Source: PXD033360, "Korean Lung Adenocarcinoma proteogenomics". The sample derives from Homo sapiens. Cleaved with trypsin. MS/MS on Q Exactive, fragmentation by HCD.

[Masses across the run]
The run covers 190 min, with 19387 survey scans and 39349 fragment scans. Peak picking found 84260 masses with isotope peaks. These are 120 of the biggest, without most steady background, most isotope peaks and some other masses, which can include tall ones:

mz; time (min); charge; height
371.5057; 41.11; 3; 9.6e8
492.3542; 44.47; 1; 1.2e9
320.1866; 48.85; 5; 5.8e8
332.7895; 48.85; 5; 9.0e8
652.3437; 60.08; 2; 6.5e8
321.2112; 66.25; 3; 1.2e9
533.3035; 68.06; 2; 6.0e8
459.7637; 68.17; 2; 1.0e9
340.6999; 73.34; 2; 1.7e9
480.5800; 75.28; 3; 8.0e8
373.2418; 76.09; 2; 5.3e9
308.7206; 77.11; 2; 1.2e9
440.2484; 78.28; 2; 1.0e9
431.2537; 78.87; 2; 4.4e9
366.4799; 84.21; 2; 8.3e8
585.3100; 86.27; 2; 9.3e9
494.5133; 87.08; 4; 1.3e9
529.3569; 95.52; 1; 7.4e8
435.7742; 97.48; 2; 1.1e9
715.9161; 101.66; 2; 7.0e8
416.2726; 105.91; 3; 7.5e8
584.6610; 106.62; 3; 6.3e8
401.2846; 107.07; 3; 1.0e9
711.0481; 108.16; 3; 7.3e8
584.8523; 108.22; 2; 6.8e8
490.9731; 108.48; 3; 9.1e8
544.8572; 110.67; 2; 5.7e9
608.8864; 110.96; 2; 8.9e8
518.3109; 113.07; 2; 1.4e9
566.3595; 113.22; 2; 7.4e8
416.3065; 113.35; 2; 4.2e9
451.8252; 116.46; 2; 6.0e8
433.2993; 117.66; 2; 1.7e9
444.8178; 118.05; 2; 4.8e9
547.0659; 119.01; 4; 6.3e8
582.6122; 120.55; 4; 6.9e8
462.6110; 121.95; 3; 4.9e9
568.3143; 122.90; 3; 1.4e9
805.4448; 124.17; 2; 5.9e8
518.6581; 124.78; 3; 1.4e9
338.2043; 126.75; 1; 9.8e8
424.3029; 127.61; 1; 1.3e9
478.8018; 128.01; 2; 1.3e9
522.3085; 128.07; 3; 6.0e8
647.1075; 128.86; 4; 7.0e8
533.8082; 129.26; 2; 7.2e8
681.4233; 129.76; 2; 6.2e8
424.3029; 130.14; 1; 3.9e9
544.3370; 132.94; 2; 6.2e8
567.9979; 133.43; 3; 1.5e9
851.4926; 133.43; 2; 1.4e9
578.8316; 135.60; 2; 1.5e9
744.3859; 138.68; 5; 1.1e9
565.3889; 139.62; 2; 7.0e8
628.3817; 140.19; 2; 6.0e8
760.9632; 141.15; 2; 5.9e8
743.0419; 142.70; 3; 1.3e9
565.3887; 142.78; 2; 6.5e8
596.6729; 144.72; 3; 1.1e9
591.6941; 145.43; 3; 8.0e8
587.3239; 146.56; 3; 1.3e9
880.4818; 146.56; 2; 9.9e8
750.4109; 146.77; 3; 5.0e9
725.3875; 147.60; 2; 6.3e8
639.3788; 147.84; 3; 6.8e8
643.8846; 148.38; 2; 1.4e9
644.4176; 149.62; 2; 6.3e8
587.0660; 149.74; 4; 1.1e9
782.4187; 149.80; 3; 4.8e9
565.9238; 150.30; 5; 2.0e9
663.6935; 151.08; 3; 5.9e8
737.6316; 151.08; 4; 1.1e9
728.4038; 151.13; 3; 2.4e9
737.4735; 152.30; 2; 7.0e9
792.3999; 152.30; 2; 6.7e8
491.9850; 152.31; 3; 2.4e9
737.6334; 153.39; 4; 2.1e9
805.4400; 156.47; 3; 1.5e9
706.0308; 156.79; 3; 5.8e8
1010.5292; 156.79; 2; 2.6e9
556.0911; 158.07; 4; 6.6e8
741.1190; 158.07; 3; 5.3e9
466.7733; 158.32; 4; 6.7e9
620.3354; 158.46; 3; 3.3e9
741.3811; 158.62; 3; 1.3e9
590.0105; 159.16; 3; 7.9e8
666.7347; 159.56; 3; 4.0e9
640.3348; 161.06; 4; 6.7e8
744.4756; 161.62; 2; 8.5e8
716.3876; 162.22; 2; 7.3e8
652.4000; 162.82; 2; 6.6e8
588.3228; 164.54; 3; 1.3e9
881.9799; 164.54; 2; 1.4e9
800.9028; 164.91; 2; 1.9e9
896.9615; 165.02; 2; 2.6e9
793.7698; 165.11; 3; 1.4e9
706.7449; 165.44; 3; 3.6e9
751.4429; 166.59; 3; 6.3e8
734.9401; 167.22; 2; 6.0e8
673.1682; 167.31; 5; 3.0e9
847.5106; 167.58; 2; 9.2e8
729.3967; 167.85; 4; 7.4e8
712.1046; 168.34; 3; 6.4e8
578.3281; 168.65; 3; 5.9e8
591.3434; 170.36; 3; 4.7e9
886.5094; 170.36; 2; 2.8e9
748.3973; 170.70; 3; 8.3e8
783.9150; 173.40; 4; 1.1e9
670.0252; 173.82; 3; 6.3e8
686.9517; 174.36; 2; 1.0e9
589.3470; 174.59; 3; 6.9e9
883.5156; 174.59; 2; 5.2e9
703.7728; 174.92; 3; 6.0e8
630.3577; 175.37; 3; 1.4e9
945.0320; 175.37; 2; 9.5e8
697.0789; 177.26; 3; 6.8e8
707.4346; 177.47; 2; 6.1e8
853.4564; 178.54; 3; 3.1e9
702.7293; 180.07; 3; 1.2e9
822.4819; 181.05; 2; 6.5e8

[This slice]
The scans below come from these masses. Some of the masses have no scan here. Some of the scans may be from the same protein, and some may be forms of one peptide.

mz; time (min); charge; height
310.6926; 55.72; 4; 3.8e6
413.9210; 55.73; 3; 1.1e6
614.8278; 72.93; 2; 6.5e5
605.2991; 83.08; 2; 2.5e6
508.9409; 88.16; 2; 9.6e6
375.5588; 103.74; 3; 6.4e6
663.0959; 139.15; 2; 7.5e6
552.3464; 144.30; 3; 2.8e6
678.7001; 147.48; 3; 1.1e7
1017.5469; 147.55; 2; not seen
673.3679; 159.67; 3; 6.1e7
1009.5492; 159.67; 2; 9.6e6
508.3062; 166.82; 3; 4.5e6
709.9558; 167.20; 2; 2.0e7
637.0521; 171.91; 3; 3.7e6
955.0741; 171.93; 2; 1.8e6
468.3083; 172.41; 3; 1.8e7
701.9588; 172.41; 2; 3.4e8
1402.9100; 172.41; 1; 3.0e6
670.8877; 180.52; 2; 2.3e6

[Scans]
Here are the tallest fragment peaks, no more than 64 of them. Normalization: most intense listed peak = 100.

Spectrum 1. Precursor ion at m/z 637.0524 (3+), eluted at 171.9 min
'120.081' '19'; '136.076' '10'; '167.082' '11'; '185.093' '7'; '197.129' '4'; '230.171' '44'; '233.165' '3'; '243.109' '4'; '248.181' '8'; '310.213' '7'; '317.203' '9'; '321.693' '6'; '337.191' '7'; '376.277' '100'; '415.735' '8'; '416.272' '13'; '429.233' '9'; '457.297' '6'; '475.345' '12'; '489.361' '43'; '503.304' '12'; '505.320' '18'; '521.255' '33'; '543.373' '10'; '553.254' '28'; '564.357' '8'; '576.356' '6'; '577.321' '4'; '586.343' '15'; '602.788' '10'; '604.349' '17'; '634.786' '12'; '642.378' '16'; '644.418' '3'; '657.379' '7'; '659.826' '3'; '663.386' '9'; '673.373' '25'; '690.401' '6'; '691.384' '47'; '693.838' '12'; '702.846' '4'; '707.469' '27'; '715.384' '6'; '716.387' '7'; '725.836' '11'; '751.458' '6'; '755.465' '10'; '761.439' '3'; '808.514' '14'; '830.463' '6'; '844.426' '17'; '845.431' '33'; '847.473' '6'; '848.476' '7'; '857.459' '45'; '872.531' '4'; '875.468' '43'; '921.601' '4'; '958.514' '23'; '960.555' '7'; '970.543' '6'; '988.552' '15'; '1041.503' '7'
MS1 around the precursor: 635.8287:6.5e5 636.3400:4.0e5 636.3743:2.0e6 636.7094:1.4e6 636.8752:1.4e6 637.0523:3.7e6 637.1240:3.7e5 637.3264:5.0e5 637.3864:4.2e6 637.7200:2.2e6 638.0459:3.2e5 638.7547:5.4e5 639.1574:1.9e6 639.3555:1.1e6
Explained peaks:
| m/z | ion |
|---|---|
| 376.277 | y1 |
| 691.384 | b5 |
| 857.459 | b7-H2O |
| 230.171 | whole tag |
| 875.468 | b7 |
| 489.361 | y2 |
| 707.469 | y4 |
| 673.373 | b5-H2O |
| 120.081 | imm(F) |
| 604.349 | b4 |
| 586.343 | b4-H2O |
| 988.552 | b8 |
| 808.514 | y5 |
| 416.272 | b2 |
| 503.304 | b3 |
| 167.082 | int. SP-H2O |
| 317.203 | b1 |
| 663.386 | a5 |
| 185.093 | int. SP |
| 960.555 | a8 |
| 576.356 | a4 |
| 847.473 | a7 |
| 970.543 | b8-H2O |
| 921.601 | y6 |
Ranking:
#1 [TMT6plex]-SVSTSPSILTAFLK[TMT6plex], 99%
Source protein: G protein-regulated inducer of neurite outgrowth 3 (GPRIN3, Q6ZVF9)

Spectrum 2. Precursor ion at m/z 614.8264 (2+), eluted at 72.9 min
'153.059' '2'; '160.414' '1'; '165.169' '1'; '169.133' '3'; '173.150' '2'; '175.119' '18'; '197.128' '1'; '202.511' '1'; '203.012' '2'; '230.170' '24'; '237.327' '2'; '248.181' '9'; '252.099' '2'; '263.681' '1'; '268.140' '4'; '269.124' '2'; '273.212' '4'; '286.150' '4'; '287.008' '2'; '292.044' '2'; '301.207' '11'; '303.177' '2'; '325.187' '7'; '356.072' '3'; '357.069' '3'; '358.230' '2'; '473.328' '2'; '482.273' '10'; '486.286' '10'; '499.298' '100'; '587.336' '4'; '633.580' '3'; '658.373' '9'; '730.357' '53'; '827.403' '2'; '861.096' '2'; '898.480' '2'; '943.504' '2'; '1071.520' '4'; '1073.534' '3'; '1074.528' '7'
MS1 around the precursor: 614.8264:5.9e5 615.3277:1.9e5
Explained peaks:
| m/z | ion |
|---|---|
| 499.298 | y4 |
| 730.357 | b5 |
| 230.170 | whole tag |
| 175.119 | y1 |
| 301.207 | b1 |
| 486.286 | b3 |
| 482.273 | y4-NH3 |
| 325.187 | int. PVQ |
| 286.150 | y2-NH3 |
| 273.212 | a1 |
| 169.133 | int. PV-CO |
| 827.403 | b6 |
| 358.230 | b2 |
| 303.177 | y2 |
| 197.128 | int. PV |
Ranking:
#1 [TMT6plex]-AGQEDPVQR, 99%
Source protein: Protein BRICK1 (BRK1, Q8WUW1)

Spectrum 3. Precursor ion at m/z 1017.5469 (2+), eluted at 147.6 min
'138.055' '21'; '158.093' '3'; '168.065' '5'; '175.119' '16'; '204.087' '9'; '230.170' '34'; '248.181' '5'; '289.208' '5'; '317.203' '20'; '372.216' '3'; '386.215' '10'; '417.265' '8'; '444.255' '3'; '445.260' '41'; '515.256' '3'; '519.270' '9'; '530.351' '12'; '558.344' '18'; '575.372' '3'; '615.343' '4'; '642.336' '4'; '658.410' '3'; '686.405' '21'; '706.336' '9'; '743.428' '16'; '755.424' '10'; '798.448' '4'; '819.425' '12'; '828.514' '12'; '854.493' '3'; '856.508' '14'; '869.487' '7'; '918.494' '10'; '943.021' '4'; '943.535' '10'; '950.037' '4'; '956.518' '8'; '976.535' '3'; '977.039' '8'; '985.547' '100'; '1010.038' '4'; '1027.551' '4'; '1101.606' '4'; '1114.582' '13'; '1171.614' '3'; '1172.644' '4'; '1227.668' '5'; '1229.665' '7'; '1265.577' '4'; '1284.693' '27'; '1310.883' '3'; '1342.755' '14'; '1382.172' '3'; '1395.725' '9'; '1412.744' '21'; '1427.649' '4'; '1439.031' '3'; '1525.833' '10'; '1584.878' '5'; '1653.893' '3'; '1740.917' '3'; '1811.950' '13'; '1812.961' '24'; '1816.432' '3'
Explained peaks:
| m/z | ion |
|---|---|
| 985.547 | parent-CH4SO 2+ |
| 445.260 | b2 |
| 230.170 | whole tag |
| 1284.693 | y13-CH4SO |
| 686.405 | b4 |
| 1412.744 | y14-CH4SO |
| 317.203 | b1 |
| 558.344 | b3 |
| 175.119 | y1 |
| 743.428 | b5 |
| 856.508 | b6 |
| 1342.755 | b12 |
| 1114.582 | y11-CH4SO |
| 530.351 | a3 |
| 828.514 | a6 |
| 386.215 | y3-CH4SO |
| 1525.833 | y15-CH4SO |
| 943.535 | b7 |
| 956.518 | y9-CH4SO |
| 417.265 | a2 |
| 1229.665 | b11 |
| 869.487 | y8-CH4SO |
| 1584.878 | b14 |
| 289.208 | a1 |
| 1227.668 | y12-CH4SO |
| 798.448 | y7-CH4SO |
| 1027.551 | y10-CH4SO |
| 1172.644 | b10 |
| 1101.606 | b9 |
| 658.410 | a4 |
| 158.093 | y1-NH3 |
| 1653.893 | y16-CH4SO |
| 515.256 | y4-CH4SO |
Ranking:
#1 [TMT6plex]-SQLQGLSASAGLLEQM[Oxidation]R, 99%
Source protein: Laminin subunit alpha-3 (LAMA3, Q16787)

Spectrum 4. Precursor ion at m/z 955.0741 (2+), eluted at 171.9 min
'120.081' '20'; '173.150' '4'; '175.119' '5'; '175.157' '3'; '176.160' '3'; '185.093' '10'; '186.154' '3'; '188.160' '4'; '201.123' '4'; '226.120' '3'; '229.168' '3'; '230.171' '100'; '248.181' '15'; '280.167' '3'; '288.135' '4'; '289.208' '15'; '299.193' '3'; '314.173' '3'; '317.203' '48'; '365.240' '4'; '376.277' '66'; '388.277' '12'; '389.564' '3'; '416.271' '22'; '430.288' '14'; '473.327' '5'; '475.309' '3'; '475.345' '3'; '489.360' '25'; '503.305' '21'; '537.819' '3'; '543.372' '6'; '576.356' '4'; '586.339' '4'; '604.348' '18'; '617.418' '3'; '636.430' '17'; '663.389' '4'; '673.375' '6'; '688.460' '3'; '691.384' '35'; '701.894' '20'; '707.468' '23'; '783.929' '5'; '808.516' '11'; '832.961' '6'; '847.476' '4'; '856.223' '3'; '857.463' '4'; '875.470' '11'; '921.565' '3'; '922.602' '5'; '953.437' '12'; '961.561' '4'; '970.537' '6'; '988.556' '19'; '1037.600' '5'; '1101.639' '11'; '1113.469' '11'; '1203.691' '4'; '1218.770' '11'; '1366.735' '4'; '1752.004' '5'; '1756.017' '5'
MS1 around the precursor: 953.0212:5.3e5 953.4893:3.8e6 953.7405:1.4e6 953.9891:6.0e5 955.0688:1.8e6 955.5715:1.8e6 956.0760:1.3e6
Same neutral mass as scan 1, in a different charge state and at about the same time. Recurring here: scan 1's b4, b5, b7, b8, y1, y2, y4 and y5.
Explained peaks:
| m/z | ion |
|---|---|
| 230.171 | whole tag |
| 376.277 | y1 |
| 317.203 | b1 |
| 691.384 | b5 |
| 489.360 | y2 |
| 707.468 | y4 |
| 416.271 | b2 |
| 503.305 | b3 |
| 120.081 | imm(F) |
| 988.556 | b8 |
| 604.348 | b4 |
| 636.430 | y3 |
| 289.208 | a1 |
| 388.277 | a2 |
| 875.470 | b7 |
| 808.516 | y5 |
| 1218.770 | y9 |
| 1101.639 | b9 |
| 185.093 | int. SP |
| 673.375 | b5-H2O |
| 970.537 | b8-H2O |
| 847.476 | a7 |
| 576.356 | a4 |
| 586.339 | b4-H2O |
| 663.389 | a5 |
| 857.463 | b7-H2O |
| 201.123 | int. SI |
| 475.309 | a3 |
Ranking:
#1 [TMT6plex]-SVSTSPSILTAFLK[TMT6plex], 99%
Source protein: G protein-regulated inducer of neurite outgrowth 3 (GPRIN3, Q6ZVF9)

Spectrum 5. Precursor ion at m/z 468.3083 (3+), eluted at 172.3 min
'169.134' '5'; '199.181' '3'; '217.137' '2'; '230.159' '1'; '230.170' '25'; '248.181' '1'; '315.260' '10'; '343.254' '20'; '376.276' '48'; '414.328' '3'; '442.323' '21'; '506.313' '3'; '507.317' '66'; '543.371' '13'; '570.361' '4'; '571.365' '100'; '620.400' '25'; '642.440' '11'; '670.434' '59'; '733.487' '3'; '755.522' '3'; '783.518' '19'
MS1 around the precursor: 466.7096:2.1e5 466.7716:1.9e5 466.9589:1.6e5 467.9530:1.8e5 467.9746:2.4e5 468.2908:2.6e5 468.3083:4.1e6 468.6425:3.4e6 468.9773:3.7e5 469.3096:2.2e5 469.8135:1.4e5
Explained peaks:
| m/z | ion |
|---|---|
| 571.365 | b3 |
| 507.317 | y2 |
| 670.434 | b4 |
| 376.276 | y1 |
| 230.170 | whole tag |
| 620.400 | y3 |
| 442.323 | b2 |
| 343.254 | b1 |
| 783.518 | b5 |
| 543.371 | a3 |
| 642.440 | a4 |
| 315.260 | a1 |
| 755.522 | a5 |
| 414.328 | a2 |
| 733.487 | y4 |
Ranking:
#1 [TMT6plex]-IVEVLLMK[TMT6plex], 99%
Source protein: RNA-binding motif protein, X chromosome (RBMX, P38159) (or a close relative)

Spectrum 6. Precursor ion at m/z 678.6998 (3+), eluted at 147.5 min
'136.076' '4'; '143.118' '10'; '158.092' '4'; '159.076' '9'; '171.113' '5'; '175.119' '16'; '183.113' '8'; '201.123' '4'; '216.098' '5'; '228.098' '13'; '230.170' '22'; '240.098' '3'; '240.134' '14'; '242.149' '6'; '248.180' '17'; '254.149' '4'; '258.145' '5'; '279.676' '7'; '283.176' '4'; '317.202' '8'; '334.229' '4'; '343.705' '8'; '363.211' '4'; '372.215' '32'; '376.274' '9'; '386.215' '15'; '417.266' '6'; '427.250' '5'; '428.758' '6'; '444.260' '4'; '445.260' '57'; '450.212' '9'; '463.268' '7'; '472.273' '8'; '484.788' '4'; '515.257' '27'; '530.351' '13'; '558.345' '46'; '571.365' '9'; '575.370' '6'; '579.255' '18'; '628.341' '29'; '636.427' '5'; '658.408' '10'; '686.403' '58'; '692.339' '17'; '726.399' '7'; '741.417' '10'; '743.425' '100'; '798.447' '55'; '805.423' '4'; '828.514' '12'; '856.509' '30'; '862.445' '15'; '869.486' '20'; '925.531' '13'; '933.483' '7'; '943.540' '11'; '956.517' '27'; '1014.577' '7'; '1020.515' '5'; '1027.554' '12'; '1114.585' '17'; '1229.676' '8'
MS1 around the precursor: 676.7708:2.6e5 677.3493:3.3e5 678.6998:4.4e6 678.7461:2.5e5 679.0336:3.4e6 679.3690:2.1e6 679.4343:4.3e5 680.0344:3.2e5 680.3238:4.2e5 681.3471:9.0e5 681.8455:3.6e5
The same neutral mass as scan 3, in a different charge state and at about the same time. The peaks in common include scan 3's b2, b3, b4, b5, b6, b7, b11 and y1.
Explained peaks:
| m/z | ion |
|---|---|
| 743.425 | b5 |
| 686.403 | b4 |
| 445.260 | b2 |
| 798.447 | y7-CH4SO |
| 558.345 | b3 |
| 856.509 | b6 |
| 628.341 | y5-CH4SO |
| 956.517 | y9-CH4SO |
| 515.257 | y4-CH4SO |
| 230.170 | whole tag |
| 869.486 | y8-CH4SO |
| 579.255 | y4 |
| 1114.585 | y11-CH4SO |
| 692.339 | y5 |
| 175.119 | y1 |
| 386.215 | y3-CH4SO |
| 862.445 | y7 |
| 240.134 | int. GLS-H2O |
| 925.531 | b7-H2O |
| 530.351 | a3 |
| 1027.554 | y10-CH4SO |
| 828.514 | a6 |
| 943.540 | b7 |
| 658.408 | a4 |
| 143.118 | int. GL-CO |
| 159.076 | int. SA |
| 450.212 | y3 |
| 317.202 | b1 |
| 183.113 | int. LS-H2O |
| 1229.676 | b11 |
| 726.399 | b5-NH3 |
| 1014.577 | b8 |
| 933.483 | y8 |
| 417.266 | a2 |
| 242.149 | int. QL |
| 1020.515 | y9 |
| 258.145 | int. GLS |
| 427.250 | b2-H2O |
| 216.098 | int. SAG |
| 171.113 | int. GL |
| 158.092 | y1-NH3 |
| 805.423 | y6 |
| 201.123 | int. LS |
Ranking:
#1 [TMT6plex]-SQLQGLSASAGLLEQM[Oxidation]R, 99%
Source protein: Laminin subunit alpha-3 (LAMA3, Q16787)

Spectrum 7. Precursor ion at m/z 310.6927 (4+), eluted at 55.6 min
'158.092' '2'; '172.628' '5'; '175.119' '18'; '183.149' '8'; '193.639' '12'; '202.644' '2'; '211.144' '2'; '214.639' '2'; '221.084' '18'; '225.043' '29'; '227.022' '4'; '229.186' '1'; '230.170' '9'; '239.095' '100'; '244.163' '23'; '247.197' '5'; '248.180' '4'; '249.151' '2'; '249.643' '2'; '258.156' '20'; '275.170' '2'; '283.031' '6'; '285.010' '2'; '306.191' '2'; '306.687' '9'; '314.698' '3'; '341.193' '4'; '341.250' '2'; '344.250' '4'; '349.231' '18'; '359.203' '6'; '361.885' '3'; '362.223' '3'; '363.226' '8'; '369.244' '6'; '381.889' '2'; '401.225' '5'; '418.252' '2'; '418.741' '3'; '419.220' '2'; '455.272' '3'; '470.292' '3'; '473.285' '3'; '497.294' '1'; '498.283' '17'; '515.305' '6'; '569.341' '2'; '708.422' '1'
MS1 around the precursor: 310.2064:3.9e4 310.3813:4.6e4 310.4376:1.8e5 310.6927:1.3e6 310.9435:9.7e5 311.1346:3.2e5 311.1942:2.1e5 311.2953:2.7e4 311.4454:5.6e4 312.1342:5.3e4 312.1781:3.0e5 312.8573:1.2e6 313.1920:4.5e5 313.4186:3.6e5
Explained peaks:
| m/z | ion |
|---|---|
| 175.119 | y1 |
| 498.283 | b2-NH3 |
| 193.639 | b1 2+ |
| 306.687 | b3 2+ |
| 230.170 | whole tag |
| 363.226 | b4 2+ |
| 401.225 | y3-NH3 |
| 341.193 | int. PSR |
| 314.698 | y5 2+ |
| 418.741 | y7-H2O 2+ |
| 455.272 | b6 2+ |
| 306.191 | parent-H2O 4+ |
| 418.252 | y3 |
| 158.092 | y1-NH3 |
| 497.294 | y4-H2O |
| 708.422 | b4-NH3 |
Ranking:
#1 [TMT6plex]-REPLPSRR, 99%
Source protein: RNA-binding motif protein, X chromosome (RBMX, P38159) (or a close relative)

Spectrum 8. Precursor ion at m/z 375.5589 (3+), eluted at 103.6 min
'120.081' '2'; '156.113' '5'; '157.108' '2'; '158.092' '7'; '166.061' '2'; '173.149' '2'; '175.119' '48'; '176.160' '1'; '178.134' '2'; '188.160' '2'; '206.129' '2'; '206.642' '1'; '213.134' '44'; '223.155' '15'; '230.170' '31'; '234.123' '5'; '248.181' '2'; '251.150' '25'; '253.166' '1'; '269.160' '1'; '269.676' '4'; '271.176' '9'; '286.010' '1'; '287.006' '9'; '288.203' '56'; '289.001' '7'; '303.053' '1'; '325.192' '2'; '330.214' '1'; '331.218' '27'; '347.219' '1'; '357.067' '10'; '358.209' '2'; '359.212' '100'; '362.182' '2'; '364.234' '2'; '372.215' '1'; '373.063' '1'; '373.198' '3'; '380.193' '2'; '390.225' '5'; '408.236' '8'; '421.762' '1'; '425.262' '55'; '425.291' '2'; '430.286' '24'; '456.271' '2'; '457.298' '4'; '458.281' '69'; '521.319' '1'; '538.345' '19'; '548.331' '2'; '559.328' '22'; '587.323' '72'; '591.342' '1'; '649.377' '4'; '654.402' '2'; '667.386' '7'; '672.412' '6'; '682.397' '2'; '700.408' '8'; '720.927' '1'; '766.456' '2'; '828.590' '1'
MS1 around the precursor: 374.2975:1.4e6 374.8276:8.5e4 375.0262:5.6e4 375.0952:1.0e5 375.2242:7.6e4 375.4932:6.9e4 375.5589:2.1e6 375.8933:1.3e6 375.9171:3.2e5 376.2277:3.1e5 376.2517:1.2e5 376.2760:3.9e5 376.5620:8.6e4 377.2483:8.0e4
Explained peaks:
| m/z | ion |
|---|---|
| 359.212 | b1 |
| 587.323 | b3 |
| 458.281 | b2 |
| 288.203 | y2 |
| 425.262 | y3 |
| 175.119 | y1 |
| 213.134 | y3 2+ |
| 230.170 | whole tag |
| 331.218 | a1 |
| 251.150 | int. LH |
| 430.286 | a2 |
| 559.328 | a3 |
| 538.345 | y4 |
| 223.155 | int. LH-CO |
| 271.176 | y2-NH3 |
| 408.236 | y3-NH3 |
| 700.408 | b4 |
| 158.092 | y1-NH3 |
| 667.386 | y5 |
| 672.412 | a4 |
| 649.377 | y5-H2O |
| 269.676 | y4 2+ |
| 362.182 | int. ELH-H2O |
| 364.234 | int. LHL |
| 157.108 | y1-H2O |
| 682.397 | b4-H2O |
| 766.456 | y6 |
| 380.193 | int. ELH |
| 325.192 | y5-H2O 2+ |
| 521.319 | y4-NH3 |
Ranking:
#1 [TMT6plex]-EVELHLR, 99%
Source protein: Laminin subunit alpha-3 (LAMA3, Q16787)

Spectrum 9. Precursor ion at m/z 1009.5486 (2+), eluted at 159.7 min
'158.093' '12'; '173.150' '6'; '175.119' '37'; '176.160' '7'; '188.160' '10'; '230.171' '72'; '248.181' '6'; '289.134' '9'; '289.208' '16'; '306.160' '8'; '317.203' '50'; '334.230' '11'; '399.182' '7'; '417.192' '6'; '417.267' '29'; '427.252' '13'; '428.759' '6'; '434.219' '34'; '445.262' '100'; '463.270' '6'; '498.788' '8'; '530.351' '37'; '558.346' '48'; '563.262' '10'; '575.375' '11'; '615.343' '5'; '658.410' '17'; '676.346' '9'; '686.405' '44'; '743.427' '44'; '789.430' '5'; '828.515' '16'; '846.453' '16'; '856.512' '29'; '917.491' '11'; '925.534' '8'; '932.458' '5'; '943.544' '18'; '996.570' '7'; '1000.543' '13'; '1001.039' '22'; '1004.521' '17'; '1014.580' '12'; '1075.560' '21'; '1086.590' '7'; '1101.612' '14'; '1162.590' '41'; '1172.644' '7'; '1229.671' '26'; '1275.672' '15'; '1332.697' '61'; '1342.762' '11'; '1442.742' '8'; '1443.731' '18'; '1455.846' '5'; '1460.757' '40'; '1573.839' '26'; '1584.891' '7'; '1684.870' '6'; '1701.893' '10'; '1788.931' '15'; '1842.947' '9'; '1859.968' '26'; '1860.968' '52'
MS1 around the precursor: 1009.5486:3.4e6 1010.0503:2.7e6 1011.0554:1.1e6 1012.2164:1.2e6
Relative to scan 6, this peptide measures about 15.99 Da lighter. Shared peaks include that scan's b3, b4, b5, b6, b7, b8, b11 and y1. Moved by the same mass: scan 6's y3 to 434.219, y4 to 563.262, y5 to 676.346, y6 to 789.430, y7 to 846.453.
Explained peaks:
| m/z | ion |
|---|---|
| 445.262 | b2 |
| 230.171 | whole tag |
| 1332.697 | y13 |
| 317.203 | b1 |
| 558.346 | b3 |
| 686.405 | b4 |
| 743.427 | b5 |
| 1162.590 | y11 |
| 1460.757 | y14 |
| 175.119 | y1 |
| 530.351 | a3 |
| 434.219 | y3 |
| 417.267 | a2 |
| 856.512 | b6 |
| 1573.839 | y15 |
| 1229.671 | b11 |
| 1001.039 | parent-NH3 2+ |
| 1075.560 | y10 |
| 1443.731 | y14-NH3 |
| 943.544 | b7 |
| 1004.521 | y9 |
| 658.410 | a4 |
| 846.453 | y7 |
| 828.515 | a6 |
| 289.208 | a1 |
| 1275.672 | y12 |
| 1101.612 | b9 |
| 427.252 | b2-H2O |
| 1000.543 | parent-H2O 2+ |
| 1014.580 | b8 |
| 158.093 | y1-NH3 |
| 1342.762 | b12 |
| 917.491 | y8 |
| 1701.893 | y16 |
| 563.262 | y4 |
| 289.134 | y2-NH3 |
| 676.346 | y5 |
| 306.160 | y2 |
| 925.534 | b7-H2O |
| 1442.742 | y14-H2O |
| 996.570 | b8-H2O |
| 1584.891 | b14 |
| 1172.644 | b10 |
| 1684.870 | y16-NH3 |
| 417.192 | y3-NH3 |
| 1455.846 | b13 |
| 789.430 | y6 |
Ranking:
#1 [TMT6plex]-SQLQGLSASAGLLEQMR, 99%
Source protein: Laminin subunit alpha-3 (LAMA3, Q16787)

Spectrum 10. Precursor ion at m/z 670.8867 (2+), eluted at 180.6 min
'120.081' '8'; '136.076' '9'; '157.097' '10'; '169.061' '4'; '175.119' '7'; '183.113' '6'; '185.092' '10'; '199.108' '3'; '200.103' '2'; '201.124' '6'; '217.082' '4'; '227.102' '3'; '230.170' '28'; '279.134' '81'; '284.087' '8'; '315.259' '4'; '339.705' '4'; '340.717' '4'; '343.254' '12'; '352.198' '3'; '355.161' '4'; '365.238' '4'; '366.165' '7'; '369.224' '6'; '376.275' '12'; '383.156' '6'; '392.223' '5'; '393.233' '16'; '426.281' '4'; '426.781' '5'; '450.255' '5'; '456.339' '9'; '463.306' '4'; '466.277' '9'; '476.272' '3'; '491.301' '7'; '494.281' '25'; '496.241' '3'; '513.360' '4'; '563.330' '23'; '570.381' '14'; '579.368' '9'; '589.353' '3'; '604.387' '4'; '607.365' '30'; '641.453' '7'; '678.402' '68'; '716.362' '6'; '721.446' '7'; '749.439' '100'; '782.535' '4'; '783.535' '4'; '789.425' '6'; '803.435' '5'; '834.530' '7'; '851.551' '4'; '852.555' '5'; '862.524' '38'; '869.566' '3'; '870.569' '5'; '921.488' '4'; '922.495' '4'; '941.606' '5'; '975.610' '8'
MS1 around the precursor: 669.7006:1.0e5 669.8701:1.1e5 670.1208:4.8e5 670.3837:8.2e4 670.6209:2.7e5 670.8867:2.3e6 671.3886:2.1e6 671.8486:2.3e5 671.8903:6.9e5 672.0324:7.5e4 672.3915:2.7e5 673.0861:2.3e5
Explained peaks:
| m/z | ion |
|---|---|
| 749.439 | b5 |
| 279.134 | y2 |
| 678.402 | b4 |
| 862.524 | b6 |
| 607.365 | b3 |
| 230.170 | whole tag |
| 494.281 | b2 |
| 393.233 | b1 |
| 157.097 | int. SP-CO |
| 185.092 | int. SP |
| 579.368 | a3 |
| 136.076 | imm(Y) |
| 975.610 | b7 |
| 834.530 | a6 |
| 366.165 | y3 |
| 721.446 | a5 |
| 183.113 | int. LS-H2O |
| 201.124 | int. LS |
| 365.238 | a1 |
| 589.353 | b3-H2O |
| 476.272 | b2-H2O |
Ranking:
#1 [TMT6plex]-YTIAALLSPY, 99%
Source protein: Transthyretin (TTR, P02766)

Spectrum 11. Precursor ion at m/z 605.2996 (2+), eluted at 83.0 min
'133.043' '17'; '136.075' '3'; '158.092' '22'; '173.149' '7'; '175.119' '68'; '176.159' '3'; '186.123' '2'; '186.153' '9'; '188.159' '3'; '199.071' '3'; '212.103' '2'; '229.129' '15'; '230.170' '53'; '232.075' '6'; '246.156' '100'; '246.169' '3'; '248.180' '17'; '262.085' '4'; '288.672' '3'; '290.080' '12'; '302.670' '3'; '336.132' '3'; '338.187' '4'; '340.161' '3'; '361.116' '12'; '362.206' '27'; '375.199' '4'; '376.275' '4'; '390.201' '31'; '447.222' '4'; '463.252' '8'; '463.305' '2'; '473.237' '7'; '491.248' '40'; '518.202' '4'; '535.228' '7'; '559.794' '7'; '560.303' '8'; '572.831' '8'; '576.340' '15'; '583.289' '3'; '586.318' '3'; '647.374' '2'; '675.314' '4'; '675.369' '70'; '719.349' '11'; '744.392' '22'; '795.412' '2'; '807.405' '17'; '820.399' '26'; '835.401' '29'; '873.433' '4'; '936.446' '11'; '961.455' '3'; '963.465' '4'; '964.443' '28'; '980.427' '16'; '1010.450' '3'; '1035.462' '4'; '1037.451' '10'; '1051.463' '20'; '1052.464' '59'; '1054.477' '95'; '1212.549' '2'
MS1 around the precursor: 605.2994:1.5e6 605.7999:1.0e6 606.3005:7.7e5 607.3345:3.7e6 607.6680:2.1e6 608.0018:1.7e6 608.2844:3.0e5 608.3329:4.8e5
Explained peaks:
| m/z | ion |
|---|---|
| 246.156 | y2 |
| 675.369 | b4 |
| 175.119 | y1 |
| 230.170 | whole tag |
| 491.248 | b2 |
| 390.201 | b1 |
| 835.401 | b5 |
| 964.443 | b6 |
| 362.206 | a1 |
| 820.399 | y7 |
| 158.092 | y1-NH3 |
| 133.043 | imm(C(cam)) |
| 807.405 | a5 |
| 576.340 | a3 |
| 229.129 | y2-NH3 |
| 361.116 | int. AC[Carbamidomethyl]E |
| 290.080 | int. C[Carbamidomethyl]E |
| 936.446 | a6 |
| 719.349 | y6 |
| 463.252 | a2 |
| 535.228 | y4 |
| 473.237 | b2-H2O |
| 232.075 | int. AC[Carbamidomethyl] |
| 375.199 | y3 |
| 262.085 | int. C[Carbamidomethyl]E-CO |
| 518.202 | y4-NH3 |
| 586.318 | b3-H2O |
| 647.374 | a4 |
Ranking:
#1 [TMT6plex]-C[Carbamidomethyl]TLAC[Carbamidomethyl]EAR, 99%
Source protein: Laminin subunit alpha-3 (LAMA3, Q16787)

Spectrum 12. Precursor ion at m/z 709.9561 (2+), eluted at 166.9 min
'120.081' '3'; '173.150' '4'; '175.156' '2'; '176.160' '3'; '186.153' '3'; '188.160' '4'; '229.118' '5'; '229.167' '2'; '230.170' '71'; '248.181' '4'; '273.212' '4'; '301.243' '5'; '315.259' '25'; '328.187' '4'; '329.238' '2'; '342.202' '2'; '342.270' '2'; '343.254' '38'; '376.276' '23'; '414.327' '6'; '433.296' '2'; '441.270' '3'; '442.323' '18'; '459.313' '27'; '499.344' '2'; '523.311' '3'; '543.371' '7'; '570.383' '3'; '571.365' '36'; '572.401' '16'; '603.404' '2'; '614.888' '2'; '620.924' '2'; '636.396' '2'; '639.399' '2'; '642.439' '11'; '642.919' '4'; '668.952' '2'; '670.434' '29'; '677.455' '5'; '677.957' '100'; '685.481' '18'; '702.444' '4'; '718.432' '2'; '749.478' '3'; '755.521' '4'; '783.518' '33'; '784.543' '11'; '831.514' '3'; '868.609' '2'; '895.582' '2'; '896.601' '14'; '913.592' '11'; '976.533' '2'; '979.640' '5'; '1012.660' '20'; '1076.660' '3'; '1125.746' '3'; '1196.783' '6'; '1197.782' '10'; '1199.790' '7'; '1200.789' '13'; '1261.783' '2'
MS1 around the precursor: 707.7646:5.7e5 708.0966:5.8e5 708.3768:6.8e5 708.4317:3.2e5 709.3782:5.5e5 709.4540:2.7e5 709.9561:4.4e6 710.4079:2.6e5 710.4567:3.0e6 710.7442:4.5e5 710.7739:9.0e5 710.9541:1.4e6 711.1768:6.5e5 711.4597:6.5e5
Compared with scan 5, the neutral mass is about 15.99 Da heavier. Recurring here: scan 5's b1, b2, b3, b4, b5 and y1. Moved by the same mass: that scan's y2 to 523.311, y3 to 636.396, y4 to 749.478.
Explained peaks:
| m/z | ion |
|---|---|
| 677.957 | parent-CH4SO 2+ |
| 230.170 | whole tag |
| 343.254 | b1 |
| 571.365 | b3 |
| 783.518 | b5 |
| 670.434 | b4 |
| 459.313 | y2-CH4SO |
| 315.259 | a1 |
| 376.276 | y1 |
| 1012.660 | y7-CH4SO |
| 685.481 | y4-CH4SO |
| 442.323 | b2 |
| 572.401 | y3-CH4SO |
| 896.601 | b6 |
| 913.592 | y6-CH4SO |
| 642.439 | a4 |
| 543.371 | a3 |
| 414.327 | a2 |
| 979.640 | b7-CH4SO |
| 328.187 | int. VEV |
| 755.521 | a5 |
| 831.514 | y5-NH3 |
| 1076.660 | y7 |
| 523.311 | y2 |
| 749.478 | y4 |
| 441.270 | int. VEVL |
| 868.609 | a6 |
| 636.396 | y3 |
| 342.202 | int. EVL |
Ranking:
#1 [TMT6plex]-IVEVLLM[Oxidation]K[TMT6plex], 99%
Source protein: RNA-binding motif protein, X chromosome (RBMX, P38159) (or a close relative)

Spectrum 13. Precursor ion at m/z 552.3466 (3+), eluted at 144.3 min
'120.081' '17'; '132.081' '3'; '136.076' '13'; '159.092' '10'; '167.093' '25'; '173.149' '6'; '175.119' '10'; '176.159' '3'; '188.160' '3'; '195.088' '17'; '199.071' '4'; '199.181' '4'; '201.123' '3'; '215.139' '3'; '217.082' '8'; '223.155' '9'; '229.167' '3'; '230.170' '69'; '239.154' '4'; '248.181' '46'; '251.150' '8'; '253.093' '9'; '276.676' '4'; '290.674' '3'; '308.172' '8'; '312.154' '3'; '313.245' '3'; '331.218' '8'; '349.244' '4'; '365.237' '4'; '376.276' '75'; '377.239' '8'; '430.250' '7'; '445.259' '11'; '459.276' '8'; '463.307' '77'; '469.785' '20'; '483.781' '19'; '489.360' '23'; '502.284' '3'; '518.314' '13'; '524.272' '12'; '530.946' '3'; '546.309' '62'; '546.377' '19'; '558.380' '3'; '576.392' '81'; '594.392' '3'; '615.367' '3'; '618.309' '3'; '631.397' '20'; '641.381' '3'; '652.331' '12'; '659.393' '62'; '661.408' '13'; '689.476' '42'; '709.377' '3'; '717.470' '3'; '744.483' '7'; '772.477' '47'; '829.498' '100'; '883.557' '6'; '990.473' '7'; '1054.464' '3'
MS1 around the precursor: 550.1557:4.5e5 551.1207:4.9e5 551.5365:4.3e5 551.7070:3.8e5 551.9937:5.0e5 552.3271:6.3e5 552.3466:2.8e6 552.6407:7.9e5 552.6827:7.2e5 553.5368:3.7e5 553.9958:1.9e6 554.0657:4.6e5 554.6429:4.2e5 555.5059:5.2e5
Explained peaks:
| m/z | ion |
|---|---|
| 829.498 | b6 |
| 576.392 | y3 |
| 463.307 | y2 |
| 376.276 | y1 |
| 230.170 | whole tag |
| 546.309 | b3 |
| 659.393 | b4 |
| 772.477 | b5 |
| 689.476 | y4 |
| 167.093 | int. GH-CO |
| 631.397 | a4 |
| 483.781 | b7 2+ |
| 195.088 | int. GH |
| 518.314 | a3 |
| 445.259 | b2 |
| 223.155 | y2-H2O 2+ |
| 308.172 | int. LGH |
| 251.150 | int. HL |
| 331.218 | b1 |
| 744.483 | a5 |
| 883.557 | y6 |
| 201.123 | int. IS |
| 641.381 | b4-H2O |
| 215.139 | int. TL |
| 558.380 | y3-H2O |
Ranking:
#1 [TMT6plex]-TNTLLGHLISK[TMT6plex], 99%
Source protein: Laminin subunit alpha-3 (LAMA3, Q16787)

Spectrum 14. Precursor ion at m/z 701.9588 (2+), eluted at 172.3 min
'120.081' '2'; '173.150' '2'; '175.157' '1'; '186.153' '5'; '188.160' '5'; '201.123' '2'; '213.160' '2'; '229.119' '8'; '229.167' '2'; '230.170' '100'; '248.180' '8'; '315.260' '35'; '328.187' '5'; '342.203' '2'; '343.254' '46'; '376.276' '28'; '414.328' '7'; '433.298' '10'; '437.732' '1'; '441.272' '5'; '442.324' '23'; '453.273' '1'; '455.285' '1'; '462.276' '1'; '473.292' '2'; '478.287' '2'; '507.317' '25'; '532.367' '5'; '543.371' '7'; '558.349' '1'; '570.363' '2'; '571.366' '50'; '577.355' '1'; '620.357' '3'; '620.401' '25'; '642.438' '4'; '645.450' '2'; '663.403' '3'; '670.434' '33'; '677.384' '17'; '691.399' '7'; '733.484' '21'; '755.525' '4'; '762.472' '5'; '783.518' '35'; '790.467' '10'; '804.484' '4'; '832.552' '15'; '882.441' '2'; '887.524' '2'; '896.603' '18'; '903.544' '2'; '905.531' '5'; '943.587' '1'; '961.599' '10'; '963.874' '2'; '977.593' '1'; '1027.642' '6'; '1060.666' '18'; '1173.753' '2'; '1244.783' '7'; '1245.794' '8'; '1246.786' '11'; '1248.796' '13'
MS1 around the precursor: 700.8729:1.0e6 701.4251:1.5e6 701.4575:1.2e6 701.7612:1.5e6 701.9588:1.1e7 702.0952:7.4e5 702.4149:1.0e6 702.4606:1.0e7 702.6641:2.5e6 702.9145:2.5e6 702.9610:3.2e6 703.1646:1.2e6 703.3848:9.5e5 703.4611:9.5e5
Same neutral mass as scan 5, at another charge and at about the same time. Recurring here: that scan's b2, b3, b4, b5, y1, y2, y3 and y4.
Explained peaks:
| m/z | ion |
|---|---|
| 230.170 | whole tag |
| 571.366 | b3 |
| 343.254 | b1 |
| 315.260 | a1 |
| 783.518 | b5 |
| 670.434 | b4 |
| 376.276 | y1 |
| 507.317 | y2 |
| 620.401 | y3 |
| 442.324 | b2 |
| 733.484 | y4 |
| 1060.666 | y7 |
| 896.603 | b6 |
| 832.552 | y5 |
| 961.599 | y6 |
| 229.119 | int. VE |
| 543.371 | a3 |
| 414.328 | a2 |
| 1027.642 | b7 |
| 441.272 | int. VEVL |
| 328.187 | int. VEV |
| 642.438 | a4 |
| 755.525 | a5 |
| 342.203 | int. EVL |
| 201.123 | int. VE-CO |
| 213.160 | int. VL |
| 455.285 | int. EVLL |
| 943.587 | y6-H2O |
Ranking:
#1 [TMT6plex]-IVEVLLMK[TMT6plex], 99%
Source protein: RNA-binding motif protein, X chromosome (RBMX, P38159) (or a close relative)

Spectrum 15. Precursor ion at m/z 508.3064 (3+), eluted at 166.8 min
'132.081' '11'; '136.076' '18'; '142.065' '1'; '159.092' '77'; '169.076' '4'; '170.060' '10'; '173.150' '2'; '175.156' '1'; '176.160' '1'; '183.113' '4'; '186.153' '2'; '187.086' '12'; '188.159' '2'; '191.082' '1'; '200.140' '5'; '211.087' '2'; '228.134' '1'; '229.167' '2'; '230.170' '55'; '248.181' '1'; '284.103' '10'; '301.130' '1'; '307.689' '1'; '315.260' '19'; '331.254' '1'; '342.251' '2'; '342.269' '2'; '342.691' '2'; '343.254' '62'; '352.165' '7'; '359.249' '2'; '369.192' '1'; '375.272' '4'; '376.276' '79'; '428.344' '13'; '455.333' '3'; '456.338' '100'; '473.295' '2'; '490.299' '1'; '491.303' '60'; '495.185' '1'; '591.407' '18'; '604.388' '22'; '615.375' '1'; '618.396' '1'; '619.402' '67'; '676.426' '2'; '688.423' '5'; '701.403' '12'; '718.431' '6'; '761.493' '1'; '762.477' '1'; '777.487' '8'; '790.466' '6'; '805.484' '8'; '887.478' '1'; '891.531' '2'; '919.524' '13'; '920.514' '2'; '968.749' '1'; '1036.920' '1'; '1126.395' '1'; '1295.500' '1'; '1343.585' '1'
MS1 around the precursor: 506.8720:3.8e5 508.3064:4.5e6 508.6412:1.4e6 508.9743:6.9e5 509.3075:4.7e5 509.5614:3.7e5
Explained peaks:
| m/z | ion |
|---|---|
| 456.338 | b2 |
| 376.276 | y1 |
| 159.092 | imm(W) |
| 619.402 | b3 |
| 343.254 | b1 |
| 491.303 | y2 |
| 230.170 | whole tag |
| 604.388 | y3 |
| 315.260 | a1 |
| 136.076 | imm(Y) |
| 591.407 | a3 |
| 919.524 | b5 |
| 428.344 | a2 |
| 701.403 | y4-NH3 |
| 777.487 | a4 |
| 805.484 | b4 |
| 718.431 | y4 |
| 200.140 | int. NL-CO |
| 359.249 | y1-NH3 |
| 891.531 | a5 |
| 473.295 | y2-H2O |
| 887.478 | y5-NH3 |
| 301.130 | int. WN |
| 228.134 | int. NL |
Ranking:
#1 [TMT6plex]-LLYWNLDK[TMT6plex], 99%
Source protein: Laminin subunit alpha-3 (LAMA3, Q16787)

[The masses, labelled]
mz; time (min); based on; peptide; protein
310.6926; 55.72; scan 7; [TMT6plex]-REPLPSRR; RBMX (or a close relative)
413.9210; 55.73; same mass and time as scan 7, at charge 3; [TMT6plex]-REPLPSRR; RBMX (or a close relative)
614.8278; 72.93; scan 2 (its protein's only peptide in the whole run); [TMT6plex]-AGQEDPVQR; BRK1 (rests on one peptide)
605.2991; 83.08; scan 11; [TMT6plex]-C[Carbamidomethyl]TLAC[Carbamidomethyl]EAR; LAMA3
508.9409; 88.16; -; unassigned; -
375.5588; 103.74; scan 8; [TMT6plex]-EVELHLR; LAMA3
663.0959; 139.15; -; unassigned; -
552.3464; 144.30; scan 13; [TMT6plex]-TNTLLGHLISK[TMT6plex]; LAMA3
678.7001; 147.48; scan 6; [TMT6plex]-SQLQGLSASAGLLEQM[Oxidation]R; LAMA3
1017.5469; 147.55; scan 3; [TMT6plex]-SQLQGLSASAGLLEQM[Oxidation]R; LAMA3
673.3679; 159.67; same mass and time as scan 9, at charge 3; [TMT6plex]-SQLQGLSASAGLLEQMR; LAMA3
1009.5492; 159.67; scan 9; [TMT6plex]-SQLQGLSASAGLLEQMR; LAMA3
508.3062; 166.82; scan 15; [TMT6plex]-LLYWNLDK[TMT6plex]; LAMA3
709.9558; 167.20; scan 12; [TMT6plex]-IVEVLLM[Oxidation]K[TMT6plex]; RBMX (or a close relative)
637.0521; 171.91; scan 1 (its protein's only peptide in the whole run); [TMT6plex]-SVSTSPSILTAFLK[TMT6plex]; GPRIN3 (rests on one peptide)
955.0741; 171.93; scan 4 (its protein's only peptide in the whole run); [TMT6plex]-SVSTSPSILTAFLK[TMT6plex]; GPRIN3 (rests on one peptide)
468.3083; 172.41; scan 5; [TMT6plex]-IVEVLLMK[TMT6plex]; RBMX (or a close relative)
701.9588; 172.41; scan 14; [TMT6plex]-IVEVLLMK[TMT6plex]; RBMX (or a close relative)
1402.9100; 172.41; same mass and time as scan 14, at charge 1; [TMT6plex]-IVEVLLMK[TMT6plex]; RBMX (or a close relative)
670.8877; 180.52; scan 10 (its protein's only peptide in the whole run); [TMT6plex]-YTIAALLSPY; TTR (rests on one peptide)

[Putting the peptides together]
- Scans 3, 6, 8, 9, 11, 13 and 15: 5 peptides of Laminin subunit alpha-3 (LAMA3, Q16787). These scans cover residues 265-275, 615-622, 904-911, 941-947 and 1845-1861 of its 3333 residues.
- Scans 5, 7, 12 and 14: 2 peptides of RNA-binding motif protein, X chromosome (RBMX, P38159). These scans cover residues 34-41 and 196-203 of its 391 residues. Each could also come from a close relative.